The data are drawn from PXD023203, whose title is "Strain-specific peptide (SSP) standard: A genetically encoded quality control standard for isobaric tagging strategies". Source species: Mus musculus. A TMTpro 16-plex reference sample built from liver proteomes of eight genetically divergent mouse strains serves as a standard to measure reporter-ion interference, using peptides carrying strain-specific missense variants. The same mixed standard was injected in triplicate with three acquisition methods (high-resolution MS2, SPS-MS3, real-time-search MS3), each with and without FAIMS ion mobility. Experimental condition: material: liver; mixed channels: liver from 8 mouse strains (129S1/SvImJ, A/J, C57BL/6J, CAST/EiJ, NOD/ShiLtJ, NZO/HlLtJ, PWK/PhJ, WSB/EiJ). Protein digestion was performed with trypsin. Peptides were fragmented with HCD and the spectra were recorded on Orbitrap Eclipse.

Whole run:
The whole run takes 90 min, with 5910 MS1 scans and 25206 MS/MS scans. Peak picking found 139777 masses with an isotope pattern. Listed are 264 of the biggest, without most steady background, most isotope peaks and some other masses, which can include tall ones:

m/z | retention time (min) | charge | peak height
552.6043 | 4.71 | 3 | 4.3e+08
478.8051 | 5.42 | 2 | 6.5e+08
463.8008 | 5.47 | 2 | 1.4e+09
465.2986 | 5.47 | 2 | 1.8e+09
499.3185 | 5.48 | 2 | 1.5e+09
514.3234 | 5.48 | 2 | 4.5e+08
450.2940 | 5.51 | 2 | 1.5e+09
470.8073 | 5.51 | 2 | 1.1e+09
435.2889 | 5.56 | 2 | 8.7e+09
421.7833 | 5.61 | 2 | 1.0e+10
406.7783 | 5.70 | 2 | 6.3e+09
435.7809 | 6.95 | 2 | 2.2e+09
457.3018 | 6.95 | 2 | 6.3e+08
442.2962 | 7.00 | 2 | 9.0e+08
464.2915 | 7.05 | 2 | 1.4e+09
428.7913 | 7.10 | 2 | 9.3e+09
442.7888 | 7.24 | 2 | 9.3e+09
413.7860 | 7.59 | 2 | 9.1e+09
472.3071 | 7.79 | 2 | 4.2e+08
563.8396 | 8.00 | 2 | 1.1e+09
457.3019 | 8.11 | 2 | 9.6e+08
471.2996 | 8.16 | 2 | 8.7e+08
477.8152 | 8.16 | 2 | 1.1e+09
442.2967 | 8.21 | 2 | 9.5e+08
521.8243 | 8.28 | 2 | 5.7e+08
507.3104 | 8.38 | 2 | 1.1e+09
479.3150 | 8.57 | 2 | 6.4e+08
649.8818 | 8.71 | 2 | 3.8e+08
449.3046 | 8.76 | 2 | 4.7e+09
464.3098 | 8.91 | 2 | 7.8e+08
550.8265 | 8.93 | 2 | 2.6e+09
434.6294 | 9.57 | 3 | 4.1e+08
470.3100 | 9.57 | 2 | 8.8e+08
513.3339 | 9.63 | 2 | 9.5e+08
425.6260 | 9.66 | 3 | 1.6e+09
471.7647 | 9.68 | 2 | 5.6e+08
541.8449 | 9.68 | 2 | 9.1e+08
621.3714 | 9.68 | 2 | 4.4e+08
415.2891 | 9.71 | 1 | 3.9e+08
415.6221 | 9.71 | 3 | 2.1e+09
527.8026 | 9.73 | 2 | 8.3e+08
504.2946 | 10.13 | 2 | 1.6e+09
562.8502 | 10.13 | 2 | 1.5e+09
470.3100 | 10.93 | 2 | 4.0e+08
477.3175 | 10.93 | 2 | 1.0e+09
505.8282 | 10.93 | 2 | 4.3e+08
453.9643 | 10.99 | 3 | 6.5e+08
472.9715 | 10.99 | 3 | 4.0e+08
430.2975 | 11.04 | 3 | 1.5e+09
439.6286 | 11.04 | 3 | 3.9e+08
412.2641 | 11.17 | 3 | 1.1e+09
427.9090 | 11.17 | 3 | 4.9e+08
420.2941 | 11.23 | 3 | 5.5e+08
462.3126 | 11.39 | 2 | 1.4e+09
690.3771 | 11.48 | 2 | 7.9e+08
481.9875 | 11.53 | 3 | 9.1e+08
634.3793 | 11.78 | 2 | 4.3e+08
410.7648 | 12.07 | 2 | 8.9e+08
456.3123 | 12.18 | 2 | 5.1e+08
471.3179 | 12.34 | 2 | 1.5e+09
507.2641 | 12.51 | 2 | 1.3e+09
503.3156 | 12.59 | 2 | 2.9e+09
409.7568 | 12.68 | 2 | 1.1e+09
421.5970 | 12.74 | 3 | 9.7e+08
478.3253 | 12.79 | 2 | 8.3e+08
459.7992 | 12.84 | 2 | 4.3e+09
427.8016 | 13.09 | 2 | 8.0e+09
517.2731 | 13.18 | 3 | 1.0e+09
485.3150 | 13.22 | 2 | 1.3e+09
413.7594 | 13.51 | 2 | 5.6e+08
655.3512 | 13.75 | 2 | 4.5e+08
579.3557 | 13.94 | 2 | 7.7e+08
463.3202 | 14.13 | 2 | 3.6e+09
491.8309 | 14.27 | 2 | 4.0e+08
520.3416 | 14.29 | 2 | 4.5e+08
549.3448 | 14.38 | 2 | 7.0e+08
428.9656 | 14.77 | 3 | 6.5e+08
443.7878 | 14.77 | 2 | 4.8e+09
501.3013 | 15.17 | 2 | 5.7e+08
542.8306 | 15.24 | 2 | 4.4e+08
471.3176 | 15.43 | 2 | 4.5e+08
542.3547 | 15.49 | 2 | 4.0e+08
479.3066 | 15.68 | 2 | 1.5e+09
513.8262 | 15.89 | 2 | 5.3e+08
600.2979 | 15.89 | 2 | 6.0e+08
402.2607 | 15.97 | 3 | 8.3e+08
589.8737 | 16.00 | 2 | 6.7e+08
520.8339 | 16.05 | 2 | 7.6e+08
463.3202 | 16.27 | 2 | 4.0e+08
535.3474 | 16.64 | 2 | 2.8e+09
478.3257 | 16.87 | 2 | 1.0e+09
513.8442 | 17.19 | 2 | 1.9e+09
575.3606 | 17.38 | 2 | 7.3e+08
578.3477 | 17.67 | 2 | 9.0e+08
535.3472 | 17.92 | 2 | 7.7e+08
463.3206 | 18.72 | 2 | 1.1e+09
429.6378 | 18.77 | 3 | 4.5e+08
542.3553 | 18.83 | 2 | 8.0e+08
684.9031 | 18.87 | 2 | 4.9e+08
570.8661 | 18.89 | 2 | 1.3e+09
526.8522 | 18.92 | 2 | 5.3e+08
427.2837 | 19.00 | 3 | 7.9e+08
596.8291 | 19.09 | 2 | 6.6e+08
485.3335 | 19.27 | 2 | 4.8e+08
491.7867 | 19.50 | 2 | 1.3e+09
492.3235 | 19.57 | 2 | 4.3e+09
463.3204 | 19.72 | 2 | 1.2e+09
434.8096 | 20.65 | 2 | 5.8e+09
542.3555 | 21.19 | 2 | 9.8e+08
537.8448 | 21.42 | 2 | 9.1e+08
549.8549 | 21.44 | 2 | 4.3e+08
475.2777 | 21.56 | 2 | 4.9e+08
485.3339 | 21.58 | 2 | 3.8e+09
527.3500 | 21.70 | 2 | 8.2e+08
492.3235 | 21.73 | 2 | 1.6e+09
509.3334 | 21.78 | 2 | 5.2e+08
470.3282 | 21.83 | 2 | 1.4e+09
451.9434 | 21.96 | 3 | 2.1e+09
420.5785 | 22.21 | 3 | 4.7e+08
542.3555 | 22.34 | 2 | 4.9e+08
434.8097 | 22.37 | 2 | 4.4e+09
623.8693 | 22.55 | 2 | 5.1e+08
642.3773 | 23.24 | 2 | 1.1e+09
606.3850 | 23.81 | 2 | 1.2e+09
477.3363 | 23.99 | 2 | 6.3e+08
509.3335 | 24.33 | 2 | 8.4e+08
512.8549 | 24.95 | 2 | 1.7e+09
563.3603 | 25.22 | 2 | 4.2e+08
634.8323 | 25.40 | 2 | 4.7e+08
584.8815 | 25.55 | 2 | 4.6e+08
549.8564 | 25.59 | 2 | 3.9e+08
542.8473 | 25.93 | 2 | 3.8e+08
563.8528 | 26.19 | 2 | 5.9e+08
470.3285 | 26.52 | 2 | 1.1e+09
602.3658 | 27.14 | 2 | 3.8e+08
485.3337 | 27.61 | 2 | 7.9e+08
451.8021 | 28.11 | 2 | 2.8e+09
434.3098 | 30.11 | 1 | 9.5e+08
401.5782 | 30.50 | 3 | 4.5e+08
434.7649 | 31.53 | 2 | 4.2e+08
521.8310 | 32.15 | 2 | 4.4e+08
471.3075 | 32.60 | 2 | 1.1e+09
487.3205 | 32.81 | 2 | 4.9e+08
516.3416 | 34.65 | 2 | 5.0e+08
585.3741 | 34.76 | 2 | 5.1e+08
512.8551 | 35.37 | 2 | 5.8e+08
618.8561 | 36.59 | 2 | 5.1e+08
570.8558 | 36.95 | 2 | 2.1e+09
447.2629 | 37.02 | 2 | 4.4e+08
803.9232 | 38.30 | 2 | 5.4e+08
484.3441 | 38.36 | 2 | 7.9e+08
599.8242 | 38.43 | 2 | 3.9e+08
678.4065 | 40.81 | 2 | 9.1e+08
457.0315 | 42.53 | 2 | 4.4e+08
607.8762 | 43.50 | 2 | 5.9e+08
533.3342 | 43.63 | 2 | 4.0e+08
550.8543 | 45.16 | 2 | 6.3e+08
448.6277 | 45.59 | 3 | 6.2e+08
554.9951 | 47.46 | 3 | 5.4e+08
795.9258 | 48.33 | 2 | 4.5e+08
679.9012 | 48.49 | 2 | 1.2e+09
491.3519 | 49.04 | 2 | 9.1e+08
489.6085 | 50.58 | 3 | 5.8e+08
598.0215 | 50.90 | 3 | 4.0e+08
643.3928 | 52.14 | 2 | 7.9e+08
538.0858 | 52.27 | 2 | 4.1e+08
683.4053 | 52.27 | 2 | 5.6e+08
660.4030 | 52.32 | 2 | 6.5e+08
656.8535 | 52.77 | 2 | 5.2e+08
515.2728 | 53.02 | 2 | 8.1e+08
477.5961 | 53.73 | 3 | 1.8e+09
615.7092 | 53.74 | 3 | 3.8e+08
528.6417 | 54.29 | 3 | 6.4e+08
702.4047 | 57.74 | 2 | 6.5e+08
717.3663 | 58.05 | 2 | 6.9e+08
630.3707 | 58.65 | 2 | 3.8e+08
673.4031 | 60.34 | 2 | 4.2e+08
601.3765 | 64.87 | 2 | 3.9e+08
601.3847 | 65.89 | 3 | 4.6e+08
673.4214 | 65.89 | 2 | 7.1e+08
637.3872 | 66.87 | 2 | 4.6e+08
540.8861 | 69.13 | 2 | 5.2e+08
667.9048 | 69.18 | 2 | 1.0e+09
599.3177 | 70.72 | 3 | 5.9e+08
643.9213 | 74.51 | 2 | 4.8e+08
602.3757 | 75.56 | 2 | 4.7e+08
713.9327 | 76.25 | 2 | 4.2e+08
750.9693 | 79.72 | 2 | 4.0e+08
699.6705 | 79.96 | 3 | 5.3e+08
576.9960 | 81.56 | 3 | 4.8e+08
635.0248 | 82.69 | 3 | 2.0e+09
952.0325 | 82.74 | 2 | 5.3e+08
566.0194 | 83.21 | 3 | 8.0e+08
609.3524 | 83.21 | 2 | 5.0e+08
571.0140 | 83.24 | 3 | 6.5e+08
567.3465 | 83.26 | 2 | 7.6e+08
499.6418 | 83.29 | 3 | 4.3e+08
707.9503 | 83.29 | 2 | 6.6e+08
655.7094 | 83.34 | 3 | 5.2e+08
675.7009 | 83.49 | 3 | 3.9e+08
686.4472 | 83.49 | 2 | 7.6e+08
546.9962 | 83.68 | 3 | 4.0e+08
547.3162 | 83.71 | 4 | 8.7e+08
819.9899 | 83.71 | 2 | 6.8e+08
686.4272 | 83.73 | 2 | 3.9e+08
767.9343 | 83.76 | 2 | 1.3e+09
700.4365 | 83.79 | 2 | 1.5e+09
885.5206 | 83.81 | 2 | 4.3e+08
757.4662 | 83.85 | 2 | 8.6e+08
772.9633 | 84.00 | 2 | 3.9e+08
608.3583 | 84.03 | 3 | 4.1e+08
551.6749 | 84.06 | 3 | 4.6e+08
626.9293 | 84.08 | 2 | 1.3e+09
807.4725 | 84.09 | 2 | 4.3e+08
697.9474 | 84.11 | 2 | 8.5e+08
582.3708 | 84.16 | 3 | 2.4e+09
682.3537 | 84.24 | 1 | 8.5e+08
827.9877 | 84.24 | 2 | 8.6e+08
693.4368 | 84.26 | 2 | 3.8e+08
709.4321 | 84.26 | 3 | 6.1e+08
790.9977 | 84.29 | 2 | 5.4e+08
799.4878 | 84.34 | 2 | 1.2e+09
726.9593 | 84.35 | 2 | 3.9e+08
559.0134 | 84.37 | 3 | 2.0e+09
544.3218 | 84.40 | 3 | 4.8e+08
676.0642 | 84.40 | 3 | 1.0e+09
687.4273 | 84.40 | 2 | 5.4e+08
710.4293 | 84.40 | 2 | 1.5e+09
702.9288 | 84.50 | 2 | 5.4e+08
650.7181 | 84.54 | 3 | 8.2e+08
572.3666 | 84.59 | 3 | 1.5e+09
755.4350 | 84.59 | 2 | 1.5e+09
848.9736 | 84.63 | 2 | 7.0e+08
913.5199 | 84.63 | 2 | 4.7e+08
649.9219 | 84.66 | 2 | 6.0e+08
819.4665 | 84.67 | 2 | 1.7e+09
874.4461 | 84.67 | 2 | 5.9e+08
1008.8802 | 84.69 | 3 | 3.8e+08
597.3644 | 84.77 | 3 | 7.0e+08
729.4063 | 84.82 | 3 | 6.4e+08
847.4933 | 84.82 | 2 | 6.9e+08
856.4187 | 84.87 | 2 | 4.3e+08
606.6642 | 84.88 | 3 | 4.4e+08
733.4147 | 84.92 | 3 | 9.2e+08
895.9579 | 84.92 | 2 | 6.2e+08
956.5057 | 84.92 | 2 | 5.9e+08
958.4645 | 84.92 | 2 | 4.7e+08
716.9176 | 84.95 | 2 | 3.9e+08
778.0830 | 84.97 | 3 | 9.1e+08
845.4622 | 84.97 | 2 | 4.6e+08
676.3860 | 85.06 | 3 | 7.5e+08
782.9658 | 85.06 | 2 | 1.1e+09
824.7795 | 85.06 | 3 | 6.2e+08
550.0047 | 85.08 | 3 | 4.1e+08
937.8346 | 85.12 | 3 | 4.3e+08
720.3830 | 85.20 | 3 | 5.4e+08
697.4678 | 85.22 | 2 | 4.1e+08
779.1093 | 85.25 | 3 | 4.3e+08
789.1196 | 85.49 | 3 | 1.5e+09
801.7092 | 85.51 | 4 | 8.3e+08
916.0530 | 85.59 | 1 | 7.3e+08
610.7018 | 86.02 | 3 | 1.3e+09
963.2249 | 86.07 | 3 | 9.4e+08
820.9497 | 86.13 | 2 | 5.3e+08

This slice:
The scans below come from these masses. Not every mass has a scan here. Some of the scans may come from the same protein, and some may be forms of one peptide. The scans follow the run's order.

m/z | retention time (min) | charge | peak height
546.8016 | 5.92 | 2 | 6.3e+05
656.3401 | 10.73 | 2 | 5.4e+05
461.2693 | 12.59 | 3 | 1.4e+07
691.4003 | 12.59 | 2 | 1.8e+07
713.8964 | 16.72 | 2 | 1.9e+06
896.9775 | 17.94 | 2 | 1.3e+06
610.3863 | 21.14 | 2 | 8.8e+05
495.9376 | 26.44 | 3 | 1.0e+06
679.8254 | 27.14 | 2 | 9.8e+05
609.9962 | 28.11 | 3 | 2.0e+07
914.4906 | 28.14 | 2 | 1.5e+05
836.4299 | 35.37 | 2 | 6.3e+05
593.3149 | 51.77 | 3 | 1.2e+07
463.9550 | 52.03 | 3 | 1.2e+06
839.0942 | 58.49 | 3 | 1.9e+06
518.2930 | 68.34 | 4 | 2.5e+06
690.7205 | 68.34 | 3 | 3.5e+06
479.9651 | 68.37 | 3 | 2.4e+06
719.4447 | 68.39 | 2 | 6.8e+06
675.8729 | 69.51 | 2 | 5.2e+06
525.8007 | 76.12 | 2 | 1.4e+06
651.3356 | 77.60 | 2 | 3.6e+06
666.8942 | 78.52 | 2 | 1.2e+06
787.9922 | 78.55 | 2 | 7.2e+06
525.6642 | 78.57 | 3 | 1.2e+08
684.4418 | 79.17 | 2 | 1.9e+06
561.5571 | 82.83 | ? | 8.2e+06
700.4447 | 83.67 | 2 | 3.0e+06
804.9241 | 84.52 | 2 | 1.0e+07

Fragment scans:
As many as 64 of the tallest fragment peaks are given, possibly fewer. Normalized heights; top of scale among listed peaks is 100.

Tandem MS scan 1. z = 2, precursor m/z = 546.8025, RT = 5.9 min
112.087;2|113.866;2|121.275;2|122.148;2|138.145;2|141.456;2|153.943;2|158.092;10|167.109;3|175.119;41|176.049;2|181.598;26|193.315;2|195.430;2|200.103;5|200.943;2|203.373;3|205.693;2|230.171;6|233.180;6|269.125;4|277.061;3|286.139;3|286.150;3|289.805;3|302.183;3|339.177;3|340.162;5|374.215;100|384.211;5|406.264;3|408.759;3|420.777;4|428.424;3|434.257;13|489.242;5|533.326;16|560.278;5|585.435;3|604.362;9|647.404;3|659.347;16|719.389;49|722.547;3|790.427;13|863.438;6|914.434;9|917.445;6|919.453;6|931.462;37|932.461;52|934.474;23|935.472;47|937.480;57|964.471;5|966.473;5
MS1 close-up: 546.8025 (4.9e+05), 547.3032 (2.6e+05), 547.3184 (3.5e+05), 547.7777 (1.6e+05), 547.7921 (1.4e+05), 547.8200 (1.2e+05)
Potential peptides:
  [TMTpro]-EVADAQR (prob. 99%)
From: Cingulin (Cgn, P59242)
Peaks accounted for: 175.119 y1 +R, 374.215 y3 +AQ, 489.242 y4 +D, 560.278 y5 +A, 659.347 y6 +V, 434.257 b1 +[TMTpro]-E, 533.326 b2 +V, 604.362 b3 +A, 719.389 b4 +D, 790.427 b5 +A, 158.092 y1-NH3, 286.150 y2-NH3, 406.264 a1, 200.103 internal AQ, 286.139 internal VAD, 112.087 R-NH3 immonium

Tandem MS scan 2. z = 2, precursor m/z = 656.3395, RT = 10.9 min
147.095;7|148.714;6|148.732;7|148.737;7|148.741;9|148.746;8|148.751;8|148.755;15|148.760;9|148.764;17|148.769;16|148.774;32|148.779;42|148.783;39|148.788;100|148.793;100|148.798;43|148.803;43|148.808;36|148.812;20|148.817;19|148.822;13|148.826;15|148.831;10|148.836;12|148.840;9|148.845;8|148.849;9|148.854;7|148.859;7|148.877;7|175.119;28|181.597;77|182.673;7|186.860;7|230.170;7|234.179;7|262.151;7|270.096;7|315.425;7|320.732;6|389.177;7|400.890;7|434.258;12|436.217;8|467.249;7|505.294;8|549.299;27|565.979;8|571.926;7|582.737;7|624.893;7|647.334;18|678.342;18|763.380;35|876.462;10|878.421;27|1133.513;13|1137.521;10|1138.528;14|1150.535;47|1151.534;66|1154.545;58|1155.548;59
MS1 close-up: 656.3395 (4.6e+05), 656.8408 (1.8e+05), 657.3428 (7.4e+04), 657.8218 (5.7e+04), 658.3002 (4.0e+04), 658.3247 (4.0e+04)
Potential peptides:
  [TMTpro]-EAEEISSSR (prob. 99%)
From: Conserved oligomeric Golgi complex subunit 8 (Cog8, Q9JJA2)
Peaks accounted for: 175.119 y1 +R, 262.151 y2 +S, 436.217 y4 +SS, 549.299 y5 +I, 678.342 y6 +E, 878.421 y8 +AE, 434.258 b1 +[TMTpro]-E, 505.294 b2 +A, 763.380 b4 +EE, 876.462 b5 +I, 647.334 p-H2O^2

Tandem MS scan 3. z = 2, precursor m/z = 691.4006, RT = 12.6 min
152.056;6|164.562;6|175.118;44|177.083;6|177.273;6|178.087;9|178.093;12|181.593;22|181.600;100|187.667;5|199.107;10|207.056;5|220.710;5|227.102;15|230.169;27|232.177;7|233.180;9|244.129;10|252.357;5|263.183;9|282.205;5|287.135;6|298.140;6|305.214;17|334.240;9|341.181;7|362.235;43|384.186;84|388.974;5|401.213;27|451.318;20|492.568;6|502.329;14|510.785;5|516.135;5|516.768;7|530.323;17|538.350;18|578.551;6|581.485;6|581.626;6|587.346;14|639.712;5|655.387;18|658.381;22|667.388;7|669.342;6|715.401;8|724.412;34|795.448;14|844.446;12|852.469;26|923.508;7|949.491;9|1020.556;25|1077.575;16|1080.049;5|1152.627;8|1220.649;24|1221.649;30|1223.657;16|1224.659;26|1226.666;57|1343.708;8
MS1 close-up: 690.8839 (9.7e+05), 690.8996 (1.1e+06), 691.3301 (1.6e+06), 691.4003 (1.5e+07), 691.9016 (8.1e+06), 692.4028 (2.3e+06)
Potential peptides:
  [TMTpro]-GPAGAGESK[TMTpro] (prob. 99%)
From: Transthyretin (Ttr, P07309)
Peaks accounted for: 451.318 y1 +K[TMTpro], 538.350 y2 +S, 667.388 y3 +E, 724.412 y4 +G, 795.448 y5 +A, 852.469 y6 +G, 923.508 y7 +A, 1020.556 y8 +P, 510.785 y8^2, 362.235 b1 +[TMTpro]-G, 530.323 b3 +PA, 587.346 b4 +G, 658.381 b5 +A, 715.401 b6 +G, 844.446 b7 +E, 334.240 a1, 502.329 a3, 305.214 intact tag

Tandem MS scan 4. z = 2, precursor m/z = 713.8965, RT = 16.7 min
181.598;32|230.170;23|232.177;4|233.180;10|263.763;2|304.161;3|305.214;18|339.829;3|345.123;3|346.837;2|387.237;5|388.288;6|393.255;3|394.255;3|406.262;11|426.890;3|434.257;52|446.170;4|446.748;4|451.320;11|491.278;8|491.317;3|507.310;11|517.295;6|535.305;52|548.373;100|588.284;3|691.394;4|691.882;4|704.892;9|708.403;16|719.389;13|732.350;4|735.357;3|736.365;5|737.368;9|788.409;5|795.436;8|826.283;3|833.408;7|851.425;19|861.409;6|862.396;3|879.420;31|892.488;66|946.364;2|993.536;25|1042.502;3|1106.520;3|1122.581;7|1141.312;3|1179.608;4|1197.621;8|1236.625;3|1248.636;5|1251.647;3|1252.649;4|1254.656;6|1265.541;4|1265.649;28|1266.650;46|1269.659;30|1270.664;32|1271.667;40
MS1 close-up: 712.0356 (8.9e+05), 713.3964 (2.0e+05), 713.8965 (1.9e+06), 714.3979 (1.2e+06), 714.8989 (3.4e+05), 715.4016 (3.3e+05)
Potential peptides:
  [TMTpro]-ETPSC[Carbamidomethyl]PK[TMTpro] (prob. 99%)
From: Mitochondrial antiviral-signaling protein (Mavs, Q8VCF0)
Peaks accounted for: 451.320 y1 +K[TMTpro], 548.373 y2 +P, 708.403 y3 +C[Carbamidomethyl], 795.436 y4 +S, 892.488 y5 +P, 446.748 y5^2, 993.536 y6 +T, 434.257 b1 +[TMTpro]-E, 535.305 b2 +T, 719.389 b4 +PS, 879.420 b5 +C[Carbamidomethyl], 517.295 b2-H2O, 861.409 b5-H2O, 406.262 a1, 507.310 a2, 691.394 a4, 851.425 a5, 704.892 p-H2O^2, 345.123 internal PSC[Carbamidomethyl], 446.170 internal TPSC[Carbamidomethyl], 305.214 intact tag

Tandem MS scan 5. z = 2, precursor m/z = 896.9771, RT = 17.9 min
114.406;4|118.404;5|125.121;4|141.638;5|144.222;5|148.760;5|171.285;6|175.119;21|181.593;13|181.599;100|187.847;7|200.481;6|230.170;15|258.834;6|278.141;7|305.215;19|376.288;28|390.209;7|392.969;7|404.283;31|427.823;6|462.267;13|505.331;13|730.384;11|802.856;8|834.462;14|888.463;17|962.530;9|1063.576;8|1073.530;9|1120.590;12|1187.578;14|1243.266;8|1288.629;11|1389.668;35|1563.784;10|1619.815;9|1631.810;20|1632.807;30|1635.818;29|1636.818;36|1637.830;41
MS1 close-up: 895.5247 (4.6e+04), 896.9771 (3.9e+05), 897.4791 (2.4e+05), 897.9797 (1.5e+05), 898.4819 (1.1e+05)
Potential peptides:
  [TMTpro]-VTTGGNQTGPNSSIR (prob. 99%)
From: Mitochondrial antiviral-signaling protein (Mavs, Q8VCF0)
Peaks accounted for: 175.119 y1 +R, 462.267 y4 +SSI, 730.384 y7 +GPN, 1073.530 y10 +NQT, 1187.578 y12 +GG, 1288.629 y13 +T, 1389.668 y14 +T, 404.283 b1 +[TMTpro]-V, 505.331 b2 +T, 834.462 b6, 962.530 b7 +Q, 1063.576 b8 +T, 1120.590 b9 +G, 376.288 a1, 888.463 p-NH3^2, 305.215 intact tag

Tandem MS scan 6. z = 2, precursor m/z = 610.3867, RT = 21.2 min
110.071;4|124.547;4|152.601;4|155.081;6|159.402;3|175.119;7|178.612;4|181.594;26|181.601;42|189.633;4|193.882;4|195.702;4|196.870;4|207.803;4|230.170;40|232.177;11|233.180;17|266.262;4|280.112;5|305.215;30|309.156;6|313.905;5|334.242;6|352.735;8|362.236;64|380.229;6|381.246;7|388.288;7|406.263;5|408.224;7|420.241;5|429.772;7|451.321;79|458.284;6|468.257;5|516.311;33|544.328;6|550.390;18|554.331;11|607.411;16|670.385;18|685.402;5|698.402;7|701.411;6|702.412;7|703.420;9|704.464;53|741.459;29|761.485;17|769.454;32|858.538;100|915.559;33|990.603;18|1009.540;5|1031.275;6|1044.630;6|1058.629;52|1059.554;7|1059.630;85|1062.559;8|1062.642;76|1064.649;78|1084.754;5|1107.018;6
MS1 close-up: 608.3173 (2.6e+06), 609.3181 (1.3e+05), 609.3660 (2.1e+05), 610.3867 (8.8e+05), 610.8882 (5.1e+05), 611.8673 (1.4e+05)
Potential peptides:
  [TMTpro]-GPGPGVK[TMTpro] (prob. 99%)
From: Beta-galactoside alpha-2,6-sialyltransferase 1 (St6gal1, Q64685)
Peaks accounted for: 451.321 y1 +K[TMTpro], 550.390 y2 +V, 607.411 y3 +G, 704.464 y4 +P, 352.735 y4^2, 761.485 y5 +G, 381.246 y5^2, 858.538 y6 +P, 429.772 y6^2, 362.236 b1 +[TMTpro]-G, 516.311 b3 +PG, 670.385 b5 +PG, 769.454 b6 +V, 334.242 a1, 741.459 a6, 309.156 internal PGPG, 408.224 internal PGPGV, 305.215 intact tag

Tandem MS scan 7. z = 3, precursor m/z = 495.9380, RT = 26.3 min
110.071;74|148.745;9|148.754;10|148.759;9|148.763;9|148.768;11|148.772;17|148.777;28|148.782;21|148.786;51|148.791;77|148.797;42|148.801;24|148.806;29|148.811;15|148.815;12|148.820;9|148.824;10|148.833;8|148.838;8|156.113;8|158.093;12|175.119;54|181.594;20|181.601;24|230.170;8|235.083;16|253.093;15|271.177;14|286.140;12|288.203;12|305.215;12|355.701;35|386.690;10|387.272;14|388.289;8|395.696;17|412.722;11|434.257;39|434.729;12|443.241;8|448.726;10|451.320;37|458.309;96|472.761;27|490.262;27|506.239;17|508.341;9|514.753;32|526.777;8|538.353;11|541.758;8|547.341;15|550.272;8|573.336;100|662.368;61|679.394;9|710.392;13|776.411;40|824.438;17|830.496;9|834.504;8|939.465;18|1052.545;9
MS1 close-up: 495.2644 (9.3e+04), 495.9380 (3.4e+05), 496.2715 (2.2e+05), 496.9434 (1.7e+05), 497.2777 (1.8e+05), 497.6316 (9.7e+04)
Potential peptides:
  [TMTpro]-EIDNHDAVLR (prob. 99%)
From: Beta-galactoside alpha-2,6-sialyltransferase 1 (St6gal1, Q64685)
Peaks accounted for: 175.119 y1 +R, 288.203 y2 +L, 387.272 y3 +V, 458.309 y4 +A, 573.336 y5 +D, 710.392 y6 +H, 355.701 y6^2, 824.438 y7 +N, 412.722 y7^2, 939.465 y8 +D, 1052.545 y9 +I, 526.777 y9^2, 434.257 b1 +[TMTpro]-E, 547.341 b2 +I, 662.368 b3 +D, 776.411 b4 +N, 514.753 b6^2 +HD, 550.272 b7^2 +A, 158.093 y1-NH3, 271.177 y2-NH3, 448.726 b5-NH3^2, 506.239 b6-NH3^2, 541.758 b7-NH3^2, 490.262 p-NH3^3, 253.093 internal HD, 286.140 internal DAV, 110.071 H immonium, 305.215 intact tag

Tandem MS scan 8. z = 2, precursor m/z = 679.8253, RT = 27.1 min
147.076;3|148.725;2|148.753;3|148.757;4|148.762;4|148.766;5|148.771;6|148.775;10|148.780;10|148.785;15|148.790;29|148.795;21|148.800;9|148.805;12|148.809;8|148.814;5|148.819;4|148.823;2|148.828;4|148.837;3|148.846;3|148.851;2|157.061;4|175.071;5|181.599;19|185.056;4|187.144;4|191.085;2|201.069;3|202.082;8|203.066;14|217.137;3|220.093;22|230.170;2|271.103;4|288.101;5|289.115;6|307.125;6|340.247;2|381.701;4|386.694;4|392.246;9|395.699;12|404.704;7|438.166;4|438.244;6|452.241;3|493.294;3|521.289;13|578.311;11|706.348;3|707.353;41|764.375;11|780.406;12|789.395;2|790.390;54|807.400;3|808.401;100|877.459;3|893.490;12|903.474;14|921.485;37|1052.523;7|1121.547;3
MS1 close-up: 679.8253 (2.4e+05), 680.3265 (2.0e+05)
Potential peptides:
  [TMTpro]-SEGETIMSSN (prob. 99%)
From: Coatomer subunit delta (Arcn1, Q5XJY5)
Peaks accounted for: 220.093 y2 +SN, 307.125 y3 +S, 438.166 y4 +M, 392.246 b1 +[TMTpro]-S, 521.289 b2 +E, 578.311 b3 +G, 707.353 b4 +E, 808.401 b5 +T, 921.485 b6 +I, 1052.523 b7 +M, 202.082 y2-H2O, 203.066 y2-NH3, 289.115 y3-H2O, 790.390 b5-H2O, 903.474 b6-H2O, 1121.547 b8-H2O, 493.294 a2, 780.406 a5, 893.490 a6, 147.076 internal SS-CO, 157.061 internal SS-H2O, 175.071 internal SS

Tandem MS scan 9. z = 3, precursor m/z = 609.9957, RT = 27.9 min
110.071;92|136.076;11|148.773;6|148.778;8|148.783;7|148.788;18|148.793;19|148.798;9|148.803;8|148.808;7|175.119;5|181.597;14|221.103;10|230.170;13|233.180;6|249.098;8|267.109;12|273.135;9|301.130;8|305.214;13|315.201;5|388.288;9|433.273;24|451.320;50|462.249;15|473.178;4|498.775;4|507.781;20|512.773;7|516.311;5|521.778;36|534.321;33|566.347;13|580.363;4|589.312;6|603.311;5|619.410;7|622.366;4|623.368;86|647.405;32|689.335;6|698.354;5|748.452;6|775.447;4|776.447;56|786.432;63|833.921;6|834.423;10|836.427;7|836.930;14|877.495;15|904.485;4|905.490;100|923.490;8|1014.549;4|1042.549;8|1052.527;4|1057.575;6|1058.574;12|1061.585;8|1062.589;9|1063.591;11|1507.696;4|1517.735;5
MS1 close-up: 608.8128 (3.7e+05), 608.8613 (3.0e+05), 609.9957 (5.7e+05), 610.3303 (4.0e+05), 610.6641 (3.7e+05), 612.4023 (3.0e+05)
Potential peptides:
  [TMTpro]-QTLEEHYGDK[TMTpro] (prob. 99%)
From: Ester hydrolase C11orf54 homolog (Q91V76)
Peaks accounted for: 451.320 y1 +K[TMTpro], 566.347 y2 +D, 623.368 y3 +G, 786.432 y4 +Y, 923.490 y5 +H, 462.249 y5^2, 1052.527 y6 +E, 698.354 y9^2 +TLE, 433.273 b1 +[TMTpro]-Q, 534.321 b2 +T, 647.405 b3 +L, 776.447 b4 +E, 905.490 b5 +E, 1042.549 b6 +H, 521.778 b6^2, 603.311 b7^2 +Y, 689.335 b9^2 +GD, 516.311 b2-H2O, 512.773 b6-H2O^2, 619.410 a3, 748.452 a4, 877.495 a5, 1014.549 a6, 249.098 internal EH-H2O, 267.109 internal EH, 273.135 internal HY-CO, 301.130 internal HY, 473.178 internal HYGD, 110.071 H immonium, 136.076 Y immonium, 305.214 intact tag

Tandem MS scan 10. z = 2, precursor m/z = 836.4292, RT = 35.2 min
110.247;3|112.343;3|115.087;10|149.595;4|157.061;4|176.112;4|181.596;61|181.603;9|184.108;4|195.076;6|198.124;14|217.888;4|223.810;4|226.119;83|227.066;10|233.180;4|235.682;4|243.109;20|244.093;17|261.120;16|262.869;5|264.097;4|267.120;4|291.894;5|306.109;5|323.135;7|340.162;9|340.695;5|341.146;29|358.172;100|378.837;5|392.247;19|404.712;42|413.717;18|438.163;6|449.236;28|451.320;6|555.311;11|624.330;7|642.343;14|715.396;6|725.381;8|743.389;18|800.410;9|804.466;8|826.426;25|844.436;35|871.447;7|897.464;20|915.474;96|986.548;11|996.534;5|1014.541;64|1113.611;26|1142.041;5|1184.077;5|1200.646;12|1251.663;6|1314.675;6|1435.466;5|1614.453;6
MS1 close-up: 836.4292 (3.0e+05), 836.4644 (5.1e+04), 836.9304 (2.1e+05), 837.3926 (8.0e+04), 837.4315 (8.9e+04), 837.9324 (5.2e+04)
Potential peptides:
  [TMTpro]-SYSTTAVVSNPQN (prob. 99%)
From: Transthyretin (Ttr, P07309)
Peaks accounted for: 261.120 y2 +QN, 358.172 y3 +P, 392.247 b1 +[TMTpro]-S, 555.311 b2 +Y, 642.343 b3 +S, 743.389 b4 +T, 844.436 b5 +T, 915.474 b6 +A, 1014.541 b7 +V, 1113.611 b8 +V, 1200.646 b9 +S, 1314.675 b10 +N, 243.109 y2-H2O, 244.093 y2-NH3, 340.162 y3-H2O, 341.146 y3-NH3, 624.330 b3-H2O, 725.381 b4-H2O, 826.426 b5-H2O, 897.464 b6-H2O, 996.534 b7-H2O, 715.396 a4, 986.548 a7, 198.124 internal PQ-CO, 226.119 internal PQ

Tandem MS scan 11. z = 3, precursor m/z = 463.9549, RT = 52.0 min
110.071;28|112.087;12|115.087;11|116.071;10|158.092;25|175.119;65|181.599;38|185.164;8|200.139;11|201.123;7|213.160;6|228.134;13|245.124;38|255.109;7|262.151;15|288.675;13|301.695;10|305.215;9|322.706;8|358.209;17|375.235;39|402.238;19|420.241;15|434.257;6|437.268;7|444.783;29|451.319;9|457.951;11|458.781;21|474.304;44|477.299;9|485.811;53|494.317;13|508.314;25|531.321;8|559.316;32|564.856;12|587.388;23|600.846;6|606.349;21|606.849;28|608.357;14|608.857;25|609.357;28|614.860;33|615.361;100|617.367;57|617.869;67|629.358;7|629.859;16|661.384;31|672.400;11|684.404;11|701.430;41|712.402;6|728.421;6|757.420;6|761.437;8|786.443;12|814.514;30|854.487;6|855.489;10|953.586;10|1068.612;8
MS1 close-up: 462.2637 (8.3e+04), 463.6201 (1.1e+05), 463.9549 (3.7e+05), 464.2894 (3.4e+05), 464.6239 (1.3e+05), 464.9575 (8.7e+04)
Potential peptides:
  [TMTpro]-DRINIVLSR (prob. 99%)
From: Dihydrofolate reductase (Dhfr, P00375)
Peaks accounted for: 175.119 y1 +R, 262.151 y2 +S, 375.235 y3 +L, 474.304 y4 +V, 587.388 y5 +I, 701.430 y6 +N, 814.514 y7 +I, 485.811 y8^2 +R, 420.241 b1 +[TMTpro]-D, 288.675 b2^2 +R, 402.238 b4^2 +IN, 458.781 b5^2 +I, 508.314 b6^2 +V, 564.856 b7^2 +L, 158.092 y1-NH3, 245.124 y2-NH3, 358.209 y3-NH3, 684.404 y6-NH3, 953.586 y8-NH3, 477.299 y8-NH3^2, 559.316 b2-NH3, 672.400 b3-NH3, 786.443 b4-NH3, 457.951 p-H2O^3, 185.164 internal IV-CO, 200.139 internal IN-CO, 201.123 internal LS, 213.160 internal IV, 228.134 internal IN, 112.087 R-NH3 immonium, 305.215 intact tag

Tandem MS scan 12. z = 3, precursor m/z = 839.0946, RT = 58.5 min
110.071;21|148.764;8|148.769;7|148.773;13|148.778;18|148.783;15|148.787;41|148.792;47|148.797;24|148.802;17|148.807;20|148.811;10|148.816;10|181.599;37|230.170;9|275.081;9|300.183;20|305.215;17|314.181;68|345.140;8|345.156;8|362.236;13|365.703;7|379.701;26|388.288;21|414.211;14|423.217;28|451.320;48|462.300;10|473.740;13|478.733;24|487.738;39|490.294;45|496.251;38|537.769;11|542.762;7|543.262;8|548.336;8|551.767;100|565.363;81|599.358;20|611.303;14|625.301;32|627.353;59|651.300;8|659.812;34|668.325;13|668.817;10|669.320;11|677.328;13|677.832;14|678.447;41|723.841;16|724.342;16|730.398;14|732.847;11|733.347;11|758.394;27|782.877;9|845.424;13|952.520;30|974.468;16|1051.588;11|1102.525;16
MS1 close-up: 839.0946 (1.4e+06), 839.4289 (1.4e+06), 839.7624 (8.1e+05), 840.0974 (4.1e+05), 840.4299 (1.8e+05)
Potential peptides:
  [TMTpro]-GQHMSEQFSQVNC[Carbamidomethyl]LNK[TMTpro] (prob. 99%)
From: Glutathione S-transferase theta-2 (Gstt2, Q61133)
Peaks accounted for: 451.320 y1 +K[TMTpro], 565.363 y2 +N, 678.447 y3 +L, 952.520 y5 +NC[Carbamidomethyl], 1051.588 y6 +V, 362.236 b1 +[TMTpro]-G, 490.294 b2 +Q, 627.353 b3 +H, 314.181 b3^2, 758.394 b4 +M, 379.701 b4^2, 845.424 b5 +S, 423.217 b5^2, 974.468 b6 +E, 487.738 b6^2, 1102.525 b7 +Q, 551.767 b7^2, 625.301 b8^2 +F, 668.817 b9^2 +S, 732.847 b10^2 +Q, 548.336 y2-NH3, 414.211 b5-H2O^2, 478.733 b6-H2O^2, 542.762 b7-H2O^2, 659.812 b9-H2O^2, 723.841 b10-H2O^2, 462.300 a2, 599.358 a3, 730.398 a4, 275.081 internal NC[Carbamidomethyl], 345.140 internal SEQ, 110.071 H immonium, 305.215 intact tag, 543.262 b7-H2O^2 isotope, 669.320 b9^2 isotope, 724.342 b10-H2O^2 isotope, 733.347 b10^2 isotope

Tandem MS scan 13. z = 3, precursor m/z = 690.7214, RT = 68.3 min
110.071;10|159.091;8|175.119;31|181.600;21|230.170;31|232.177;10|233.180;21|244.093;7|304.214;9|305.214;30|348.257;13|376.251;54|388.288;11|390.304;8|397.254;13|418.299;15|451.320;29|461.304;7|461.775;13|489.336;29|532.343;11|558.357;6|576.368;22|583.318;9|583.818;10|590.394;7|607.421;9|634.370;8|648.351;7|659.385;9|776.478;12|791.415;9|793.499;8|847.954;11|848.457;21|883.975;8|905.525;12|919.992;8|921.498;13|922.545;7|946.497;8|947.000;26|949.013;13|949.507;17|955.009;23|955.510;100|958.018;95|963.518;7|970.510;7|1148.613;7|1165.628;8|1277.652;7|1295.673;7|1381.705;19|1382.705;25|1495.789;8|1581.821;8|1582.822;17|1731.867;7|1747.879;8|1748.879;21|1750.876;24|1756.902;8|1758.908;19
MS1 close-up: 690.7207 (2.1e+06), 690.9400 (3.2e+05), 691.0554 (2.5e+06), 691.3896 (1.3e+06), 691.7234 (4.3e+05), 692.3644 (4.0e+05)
Potential peptides:
  [TMTpro]-AISISENEEWK[TMTpro]R (prob. 99%)
From: Cytochrome P450 3A13 (Cyp3a13, Q64464)
Peaks accounted for: 175.119 y1 +R, 607.421 y2 +K[TMTpro], 304.214 y2^2, 793.499 y3 +W, 397.254 y3^2, 922.545 y4 +E, 461.775 y4^2, 1165.628 y6 +NE, 583.318 y6^2, 1381.705 y8 +SE, 1581.821 y10 +SI, 791.415 y10^2, 847.954 y11^2 +I, 376.251 b1 +[TMTpro]-A, 489.336 b2 +I, 576.368 b3 +S, 776.478 b5 +IS, 905.525 b6 +E, 1148.613 b8 +NE, 1277.652 b9 +E, 590.394 y2-NH3, 558.357 b3-H2O, 348.257 a1, 159.091 W immonium, 305.214 intact tag, 583.818 y6^2 isotope, 848.457 y11^2 isotope, 1382.705 y8 isotope

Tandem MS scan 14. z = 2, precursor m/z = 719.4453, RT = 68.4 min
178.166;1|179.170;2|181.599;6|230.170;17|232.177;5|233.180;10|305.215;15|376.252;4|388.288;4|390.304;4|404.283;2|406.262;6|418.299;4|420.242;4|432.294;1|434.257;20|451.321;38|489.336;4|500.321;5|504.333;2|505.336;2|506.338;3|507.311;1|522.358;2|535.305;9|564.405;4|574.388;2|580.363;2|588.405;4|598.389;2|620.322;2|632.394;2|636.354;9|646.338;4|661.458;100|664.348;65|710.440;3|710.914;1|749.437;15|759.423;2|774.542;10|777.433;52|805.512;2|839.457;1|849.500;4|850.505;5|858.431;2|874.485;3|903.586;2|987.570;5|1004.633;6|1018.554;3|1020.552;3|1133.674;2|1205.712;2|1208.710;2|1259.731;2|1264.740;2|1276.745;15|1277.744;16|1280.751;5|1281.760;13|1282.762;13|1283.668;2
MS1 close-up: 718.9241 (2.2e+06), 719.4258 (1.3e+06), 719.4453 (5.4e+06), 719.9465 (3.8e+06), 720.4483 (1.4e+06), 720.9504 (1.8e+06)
Potential peptides:
  [TMTpro]-ETEIPLK[TMTpro] (prob. 99%)
From: Cytochrome P450 3A13 (Cyp3a13, Q64464)
Peaks accounted for: 451.321 y1 +K[TMTpro], 564.405 y2 +L, 661.458 y3 +P, 774.542 y4 +I, 903.586 y5 +E, 1004.633 y6 +T, 434.257 b1 +[TMTpro]-E, 535.305 b2 +T, 664.348 b3 +E, 777.433 b4 +I, 874.485 b5 +P, 987.570 b6 +L, 646.338 b3-H2O, 759.423 b4-H2O, 406.262 a1, 507.311 a2, 636.354 a3, 749.437 a4, 710.440 p-H2O^2, 305.215 intact tag

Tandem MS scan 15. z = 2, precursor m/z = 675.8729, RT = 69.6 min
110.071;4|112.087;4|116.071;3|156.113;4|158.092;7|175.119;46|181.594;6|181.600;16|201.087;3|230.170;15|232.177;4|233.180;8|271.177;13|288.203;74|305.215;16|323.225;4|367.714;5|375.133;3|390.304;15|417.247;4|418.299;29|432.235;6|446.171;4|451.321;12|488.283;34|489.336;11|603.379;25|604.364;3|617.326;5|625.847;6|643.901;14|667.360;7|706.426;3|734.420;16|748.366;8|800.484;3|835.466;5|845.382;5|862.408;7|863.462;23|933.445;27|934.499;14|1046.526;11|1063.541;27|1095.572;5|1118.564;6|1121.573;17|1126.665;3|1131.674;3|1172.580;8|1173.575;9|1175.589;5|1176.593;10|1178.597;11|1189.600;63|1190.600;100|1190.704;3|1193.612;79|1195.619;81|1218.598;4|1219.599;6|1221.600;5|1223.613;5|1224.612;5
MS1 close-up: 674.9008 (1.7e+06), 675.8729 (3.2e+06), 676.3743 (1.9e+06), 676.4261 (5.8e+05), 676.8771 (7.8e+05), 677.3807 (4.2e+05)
Potential peptides:
  [TMTpro]-LANMEAEIR (prob. 99%)
From: Mannose-binding protein A (Mbl1, P39039)
Peaks accounted for: 175.119 y1 +R, 288.203 y2 +I, 417.247 y3 +E, 488.283 y4 +A, 617.326 y5 +E, 748.366 y6 +M, 862.408 y7 +N, 933.445 y8 +A, 418.299 b1 +[TMTpro]-L, 489.336 b2 +A, 603.379 b3 +N, 734.420 b4 +M, 863.462 b5 +E, 934.499 b6 +A, 1063.541 b7 +E, 158.092 y1-NH3, 271.177 y2-NH3, 845.382 y7-NH3, 390.304 a1, 706.426 a4, 835.466 a5, 667.360 p-NH3^2, 201.087 internal EA, 375.133 internal NME, 446.171 internal ANME, 112.087 R-NH3 immonium, 305.215 intact tag

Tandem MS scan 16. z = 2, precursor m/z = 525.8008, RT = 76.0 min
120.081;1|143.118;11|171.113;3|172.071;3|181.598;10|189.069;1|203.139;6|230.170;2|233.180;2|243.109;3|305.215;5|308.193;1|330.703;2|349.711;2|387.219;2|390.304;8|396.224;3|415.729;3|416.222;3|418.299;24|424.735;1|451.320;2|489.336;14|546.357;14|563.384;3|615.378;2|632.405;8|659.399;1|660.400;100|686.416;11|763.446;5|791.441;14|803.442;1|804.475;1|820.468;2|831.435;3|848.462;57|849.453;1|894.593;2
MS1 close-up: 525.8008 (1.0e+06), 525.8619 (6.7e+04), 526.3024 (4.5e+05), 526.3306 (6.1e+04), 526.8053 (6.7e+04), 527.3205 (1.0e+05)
Potential peptides:
  [TMTpro]-IAGNMGLA (prob. 99%)
From: Sterol carrier protein 2 (Scp2, P32020)
Peaks accounted for: 203.139 y2 +LA, 418.299 b1 +[TMTpro]-I, 489.336 b2 +A, 546.357 b3 +G, 660.400 b4 +N, 791.441 b5 +M, 848.462 b6 +G, 831.435 b6-NH3, 390.304 a1, 632.405 a4, 763.446 a5, 820.468 a6, 143.118 internal GL-CO, 171.113 internal GL, 172.071 internal GN, 189.069 internal MG, 243.109 internal AGN, 305.215 intact tag, 849.453 b6 isotope

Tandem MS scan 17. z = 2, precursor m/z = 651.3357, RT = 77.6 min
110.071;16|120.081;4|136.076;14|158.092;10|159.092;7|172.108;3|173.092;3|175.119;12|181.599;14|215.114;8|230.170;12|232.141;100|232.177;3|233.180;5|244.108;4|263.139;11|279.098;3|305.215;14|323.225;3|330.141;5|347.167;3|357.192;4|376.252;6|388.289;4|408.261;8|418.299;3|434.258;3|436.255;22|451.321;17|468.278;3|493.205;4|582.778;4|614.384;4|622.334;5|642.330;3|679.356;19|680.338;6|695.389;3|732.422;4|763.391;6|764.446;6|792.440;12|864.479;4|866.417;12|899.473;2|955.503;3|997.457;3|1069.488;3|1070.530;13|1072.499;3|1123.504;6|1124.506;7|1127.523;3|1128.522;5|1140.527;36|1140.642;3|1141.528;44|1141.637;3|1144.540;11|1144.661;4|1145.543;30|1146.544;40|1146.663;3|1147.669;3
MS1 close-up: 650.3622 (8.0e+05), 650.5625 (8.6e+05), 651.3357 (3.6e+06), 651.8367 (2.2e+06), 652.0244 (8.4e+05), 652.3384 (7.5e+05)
Potential peptides:
  [TMTpro]-MWGLYDGR (prob. 99%)
From: Cytochrome P450 3A13 (Cyp3a13, Q64464)
Peaks accounted for: 175.119 y1 +R, 232.141 y2 +G, 347.167 y3 +D, 680.338 y6 +GLY, 866.417 y7 +W, 436.255 b1 +[TMTpro]-M, 622.334 b2 +W, 679.356 b3 +G, 792.440 b4 +L, 955.503 b5 +Y, 1070.530 b6 +D, 158.092 y1-NH3, 215.114 y2-NH3, 330.141 y3-NH3, 493.205 y4-NH3, 408.261 a1, 764.446 a4, 642.330 p-H2O^2, 244.108 internal WG, 279.098 internal YD, 357.192 internal WGL, 136.076 Y immonium, 159.092 W immonium, 305.215 intact tag

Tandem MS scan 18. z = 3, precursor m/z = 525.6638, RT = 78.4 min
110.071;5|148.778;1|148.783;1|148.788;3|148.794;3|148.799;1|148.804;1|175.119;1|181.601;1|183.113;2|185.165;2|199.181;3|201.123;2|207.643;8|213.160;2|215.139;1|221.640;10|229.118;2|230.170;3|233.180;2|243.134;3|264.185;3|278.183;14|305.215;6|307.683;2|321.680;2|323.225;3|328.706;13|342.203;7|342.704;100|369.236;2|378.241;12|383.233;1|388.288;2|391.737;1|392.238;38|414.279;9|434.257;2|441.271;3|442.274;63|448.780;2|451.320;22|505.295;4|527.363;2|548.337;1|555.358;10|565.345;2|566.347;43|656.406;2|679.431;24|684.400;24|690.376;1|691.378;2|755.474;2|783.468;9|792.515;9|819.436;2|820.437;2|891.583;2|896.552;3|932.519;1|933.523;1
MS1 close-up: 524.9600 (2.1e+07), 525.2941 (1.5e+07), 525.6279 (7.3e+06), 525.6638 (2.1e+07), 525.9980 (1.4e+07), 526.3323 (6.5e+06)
Potential peptides:
  [TMTpro]-HIEVLIDK[TMTpro] (prob. 99%)
From: Sterol carrier protein 2 (Scp2, P32020)
Peaks accounted for: 451.320 y1 +K[TMTpro], 566.347 y2 +D, 679.431 y3 +I, 792.515 y4 +L, 891.583 y5 +V, 442.274 b1 +[TMTpro]-H, 221.640 b1^2, 555.358 b2 +I, 278.183 b2^2, 684.400 b3 +E, 342.704 b3^2, 783.468 b4 +V, 392.238 b4^2, 896.552 b5 +L, 448.780 b5^2, 548.337 y2-H2O, 383.233 b4-H2O^2, 414.279 a1, 527.363 a2, 656.406 a3, 755.474 a4, 185.165 internal VL-CO, 201.123 internal EV-CO, 213.160 internal VL, 215.139 internal IE-CO, 229.118 internal EV, 243.134 internal IE, 342.203 internal IEV, 441.271 internal VLID, 110.071 H immonium, 305.215 intact tag

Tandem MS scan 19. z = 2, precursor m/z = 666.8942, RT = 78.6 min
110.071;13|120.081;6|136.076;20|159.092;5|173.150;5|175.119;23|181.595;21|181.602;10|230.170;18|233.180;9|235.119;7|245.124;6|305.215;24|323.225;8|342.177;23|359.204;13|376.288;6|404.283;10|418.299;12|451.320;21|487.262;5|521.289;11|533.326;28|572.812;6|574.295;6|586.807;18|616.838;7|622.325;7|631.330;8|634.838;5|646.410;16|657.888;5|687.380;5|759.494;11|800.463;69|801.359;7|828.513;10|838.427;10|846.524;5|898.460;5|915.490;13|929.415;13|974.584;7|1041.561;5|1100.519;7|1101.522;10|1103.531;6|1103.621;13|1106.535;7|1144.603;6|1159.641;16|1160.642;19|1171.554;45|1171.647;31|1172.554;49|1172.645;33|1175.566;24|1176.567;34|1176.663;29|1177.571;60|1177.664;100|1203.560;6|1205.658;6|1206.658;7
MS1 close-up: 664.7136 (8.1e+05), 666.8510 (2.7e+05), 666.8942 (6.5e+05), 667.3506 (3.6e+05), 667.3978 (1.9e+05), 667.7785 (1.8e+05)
Potential peptides:
  [TMTpro]-LDLLSQPSR (prob. 99%)
From: Glutathione S-transferase theta-2 (Gstt2, Q61133)
Peaks accounted for: 175.119 y1 +R, 359.204 y3 +PS, 487.262 y4 +Q, 574.295 y5 +S, 687.380 y6 +L, 800.463 y7 +L, 915.490 y8 +D, 418.299 b1 +[TMTpro]-L, 533.326 b2 +D, 646.410 b3 +L, 759.494 b4 +L, 846.524 b5 +S, 974.584 b6 +Q, 245.124 y2-NH3, 342.177 y3-NH3, 898.460 y8-NH3, 828.513 b5-H2O, 657.888 p-H2O^2, 305.215 intact tag

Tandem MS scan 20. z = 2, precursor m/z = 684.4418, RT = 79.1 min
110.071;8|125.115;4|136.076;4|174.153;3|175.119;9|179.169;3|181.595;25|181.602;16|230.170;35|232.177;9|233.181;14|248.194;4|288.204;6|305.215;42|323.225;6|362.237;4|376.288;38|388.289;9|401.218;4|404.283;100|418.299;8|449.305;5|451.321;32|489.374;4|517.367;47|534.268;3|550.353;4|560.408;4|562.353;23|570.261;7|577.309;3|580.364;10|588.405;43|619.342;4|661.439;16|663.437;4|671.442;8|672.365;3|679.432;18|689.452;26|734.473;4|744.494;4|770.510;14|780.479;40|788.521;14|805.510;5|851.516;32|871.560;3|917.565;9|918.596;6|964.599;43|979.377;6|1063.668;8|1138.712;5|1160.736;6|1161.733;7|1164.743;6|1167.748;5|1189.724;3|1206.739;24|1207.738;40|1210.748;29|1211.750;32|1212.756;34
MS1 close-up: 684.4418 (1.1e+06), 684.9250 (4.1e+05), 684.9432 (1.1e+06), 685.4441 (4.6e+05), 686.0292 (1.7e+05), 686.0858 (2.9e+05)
Potential peptides:
  [TMTpro]-VLATVT[Formyl]K[TMTpro] (prob. 90%)
From: Large ribosomal subunit protein eL6 (Rpl6, P47911)
Peaks accounted for: 451.321 y1 +K[TMTpro], 580.364 y2 +T[Formyl], 679.432 y3 +V, 780.479 y4 +T, 851.516 y5 +A, 964.599 y6 +L, 404.283 b1 +[TMTpro]-V, 517.367 b2 +L, 588.405 b3 +A, 689.452 b4 +T, 788.521 b5 +V, 917.565 b6 +T[Formyl], 562.353 y2-H2O, 671.442 b4-H2O, 770.510 b5-H2O, 376.288 a1, 489.374 a2, 560.408 a3, 305.215 intact tag

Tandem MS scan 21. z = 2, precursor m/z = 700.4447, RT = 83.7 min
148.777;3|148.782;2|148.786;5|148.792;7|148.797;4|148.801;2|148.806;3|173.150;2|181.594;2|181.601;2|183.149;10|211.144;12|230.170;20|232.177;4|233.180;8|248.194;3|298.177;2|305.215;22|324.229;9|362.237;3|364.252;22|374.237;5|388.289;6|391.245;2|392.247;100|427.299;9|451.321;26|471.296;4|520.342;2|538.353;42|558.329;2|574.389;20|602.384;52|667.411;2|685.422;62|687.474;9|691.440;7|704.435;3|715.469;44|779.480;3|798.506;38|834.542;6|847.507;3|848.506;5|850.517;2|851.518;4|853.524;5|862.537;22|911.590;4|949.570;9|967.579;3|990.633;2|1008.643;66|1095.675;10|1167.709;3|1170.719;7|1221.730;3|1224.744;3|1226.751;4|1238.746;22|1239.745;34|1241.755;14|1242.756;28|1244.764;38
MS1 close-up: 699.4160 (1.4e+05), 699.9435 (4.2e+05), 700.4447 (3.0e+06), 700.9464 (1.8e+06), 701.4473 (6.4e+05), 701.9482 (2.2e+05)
Potential peptides:
  [TMTpro]-SPIIFSK[TMTpro] (prob. 99%)
From: Oxaloacetate tautomerase Fahd2a, mitochondrial (Fahd2a, Q3TC72)
Peaks accounted for: 451.321 y1 +K[TMTpro], 538.353 y2 +S, 685.422 y3 +F, 798.506 y4 +I, 911.590 y5 +I, 1008.643 y6 +P, 392.247 b1 +[TMTpro]-S, 602.384 b3 +PI, 715.469 b4 +I, 862.537 b5 +F, 949.570 b6 +S, 520.342 y2-H2O, 667.411 y3-H2O, 391.245 y4-NH3^2, 990.633 y6-H2O, 364.252 a1, 574.389 a3, 687.474 a4, 834.542 a5, 691.440 p-H2O^2, 183.149 internal PI-CO, 211.144 internal PI, 324.229 internal PII, 471.296 internal PIIF, 558.329 internal PIIFS, 305.215 intact tag

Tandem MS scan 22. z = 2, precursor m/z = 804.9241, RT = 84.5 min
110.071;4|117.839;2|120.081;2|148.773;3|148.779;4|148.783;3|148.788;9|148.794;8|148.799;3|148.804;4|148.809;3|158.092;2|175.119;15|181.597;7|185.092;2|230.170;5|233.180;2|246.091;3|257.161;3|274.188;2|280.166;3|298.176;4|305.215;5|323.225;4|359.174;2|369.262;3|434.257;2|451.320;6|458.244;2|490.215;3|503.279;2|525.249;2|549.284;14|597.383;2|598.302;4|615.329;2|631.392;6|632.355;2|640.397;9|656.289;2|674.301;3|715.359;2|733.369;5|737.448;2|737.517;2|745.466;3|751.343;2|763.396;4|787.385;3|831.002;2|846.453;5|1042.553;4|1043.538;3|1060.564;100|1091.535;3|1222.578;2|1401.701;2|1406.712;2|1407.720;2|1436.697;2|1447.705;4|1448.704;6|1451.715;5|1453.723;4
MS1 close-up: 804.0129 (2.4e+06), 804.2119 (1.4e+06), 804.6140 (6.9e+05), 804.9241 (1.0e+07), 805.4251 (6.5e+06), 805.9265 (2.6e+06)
Potential peptides:
  [TMTpro]-T[Formyl]DPSIMGGMIVR (prob. 90%)
From: ATP synthase peripheral stalk subunit OSCP, mitochondrial (Atp5po, Q9DB20)
Peaks accounted for: 175.119 y1 +R, 274.188 y2 +V, 632.355 y6, 763.396 y7 +M, 1060.564 y10 +PSI, 434.257 b1 +[TMTpro]-T[Formyl], 549.284 b2 +D, 733.369 b4 +PS, 846.453 b5 +I, 1091.535 b8 +MGG, 1222.578 b9 +M, 158.092 y1-NH3, 257.161 y2-NH3, 369.262 y3-H2O, 615.329 y6-NH3, 1042.553 y10-H2O, 1043.538 y10-NH3, 715.359 b4-H2O, 185.092 internal PS, 246.091 internal MGG, 280.166 internal PSI-H2O, 298.176 internal PSI, 359.174 internal IMGG, 305.215 intact tag

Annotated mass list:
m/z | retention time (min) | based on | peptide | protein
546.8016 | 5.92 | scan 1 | [TMTpro]-EVADAQR | Cgn
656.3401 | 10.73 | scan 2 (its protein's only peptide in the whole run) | [TMTpro]-EAEEISSSR | Cog8 (rests on one peptide)
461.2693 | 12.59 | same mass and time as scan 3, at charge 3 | [TMTpro]-GPAGAGESK[TMTpro] | Ttr
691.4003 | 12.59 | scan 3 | [TMTpro]-GPAGAGESK[TMTpro] | Ttr
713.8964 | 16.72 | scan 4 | [TMTpro]-ETPSC[Carbamidomethyl]PK[TMTpro] | Mavs
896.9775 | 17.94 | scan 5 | [TMTpro]-VTTGGNQTGPNSSIR | Mavs
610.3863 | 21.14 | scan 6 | [TMTpro]-GPGPGVK[TMTpro] | St6gal1
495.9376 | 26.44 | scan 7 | [TMTpro]-EIDNHDAVLR | St6gal1
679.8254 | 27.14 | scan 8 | [TMTpro]-SEGETIMSSN | Arcn1
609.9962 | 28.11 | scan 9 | [TMTpro]-QTLEEHYGDK[TMTpro] | Ester hydrolase C11orf54 homolog (Q91V76)
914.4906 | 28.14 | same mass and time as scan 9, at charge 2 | [TMTpro]-QTLEEHYGDK[TMTpro] | Ester hydrolase C11orf54 homolog (Q91V76)
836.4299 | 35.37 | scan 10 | [TMTpro]-SYSTTAVVSNPQN | Ttr
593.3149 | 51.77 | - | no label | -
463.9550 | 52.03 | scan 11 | [TMTpro]-DRINIVLSR | Dhfr
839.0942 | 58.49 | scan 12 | [TMTpro]-GQHMSEQFSQVNC[Carbamidomethyl]LNK[TMTpro] | Gstt2
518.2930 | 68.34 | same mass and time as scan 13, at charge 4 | [TMTpro]-AISISENEEWK[TMTpro]R | Cyp3a13
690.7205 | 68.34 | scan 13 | [TMTpro]-AISISENEEWK[TMTpro]R | Cyp3a13
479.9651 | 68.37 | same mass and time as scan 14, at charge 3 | [TMTpro]-ETEIPLK[TMTpro] | Cyp3a13
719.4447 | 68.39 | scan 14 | [TMTpro]-ETEIPLK[TMTpro] | Cyp3a13
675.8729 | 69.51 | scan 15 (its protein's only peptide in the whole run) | [TMTpro]-LANMEAEIR | Mbl1 (rests on one peptide)
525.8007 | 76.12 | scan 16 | [TMTpro]-IAGNMGLA | Scp2
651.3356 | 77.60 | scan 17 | [TMTpro]-MWGLYDGR | Cyp3a13
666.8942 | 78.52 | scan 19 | [TMTpro]-LDLLSQPSR | Gstt2
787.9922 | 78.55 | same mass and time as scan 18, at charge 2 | [TMTpro]-HIEVLIDK[TMTpro] | Scp2
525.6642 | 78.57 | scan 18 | [TMTpro]-HIEVLIDK[TMTpro] | Scp2
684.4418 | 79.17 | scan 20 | [TMTpro]-VLATVT[Formyl]K[TMTpro] | Rpl6
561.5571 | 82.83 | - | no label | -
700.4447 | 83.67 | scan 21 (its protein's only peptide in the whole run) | [TMTpro]-SPIIFSK[TMTpro] | Fahd2a (rests on one peptide)
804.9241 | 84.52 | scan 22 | [TMTpro]-T[Formyl]DPSIMGGMIVR | Atp5po

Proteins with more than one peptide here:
- Scans 3 and 10: 2 peptides of Transthyretin (Ttr, P07309). These scans cover residues 21-29 and 135-147 of its 147 residues.
- Scans 4 and 5: 2 peptides of Mitochondrial antiviral-signaling protein (Mavs, Q8VCF0). These scans cover residues 136-142 and 372-386 of its 503 residues.
- Scans 6 and 7: 2 peptides of Beta-galactoside alpha-2,6-sialyltransferase 1 (St6gal1, Q64685). These scans cover residues 125-131 and 198-207 of its 403 residues.
- Scans 12 and 19: 2 peptides of Glutathione S-transferase theta-2 (Gstt2, Q61133). These scans cover residues 7-15 and 38-53 of its 244 residues.
- Scans 13, 14 and 17: 3 peptides of Cytochrome P450 3A13 (Cyp3a13, Q64464). These scans cover residues 71-78, 117-128 and 470-476 of its 503 residues.
- Scans 16 and 18: 2 peptides of Sterol carrier protein 2 (Scp2, P32020). These scans cover residues 143-150 and 525-532 of its 547 residues.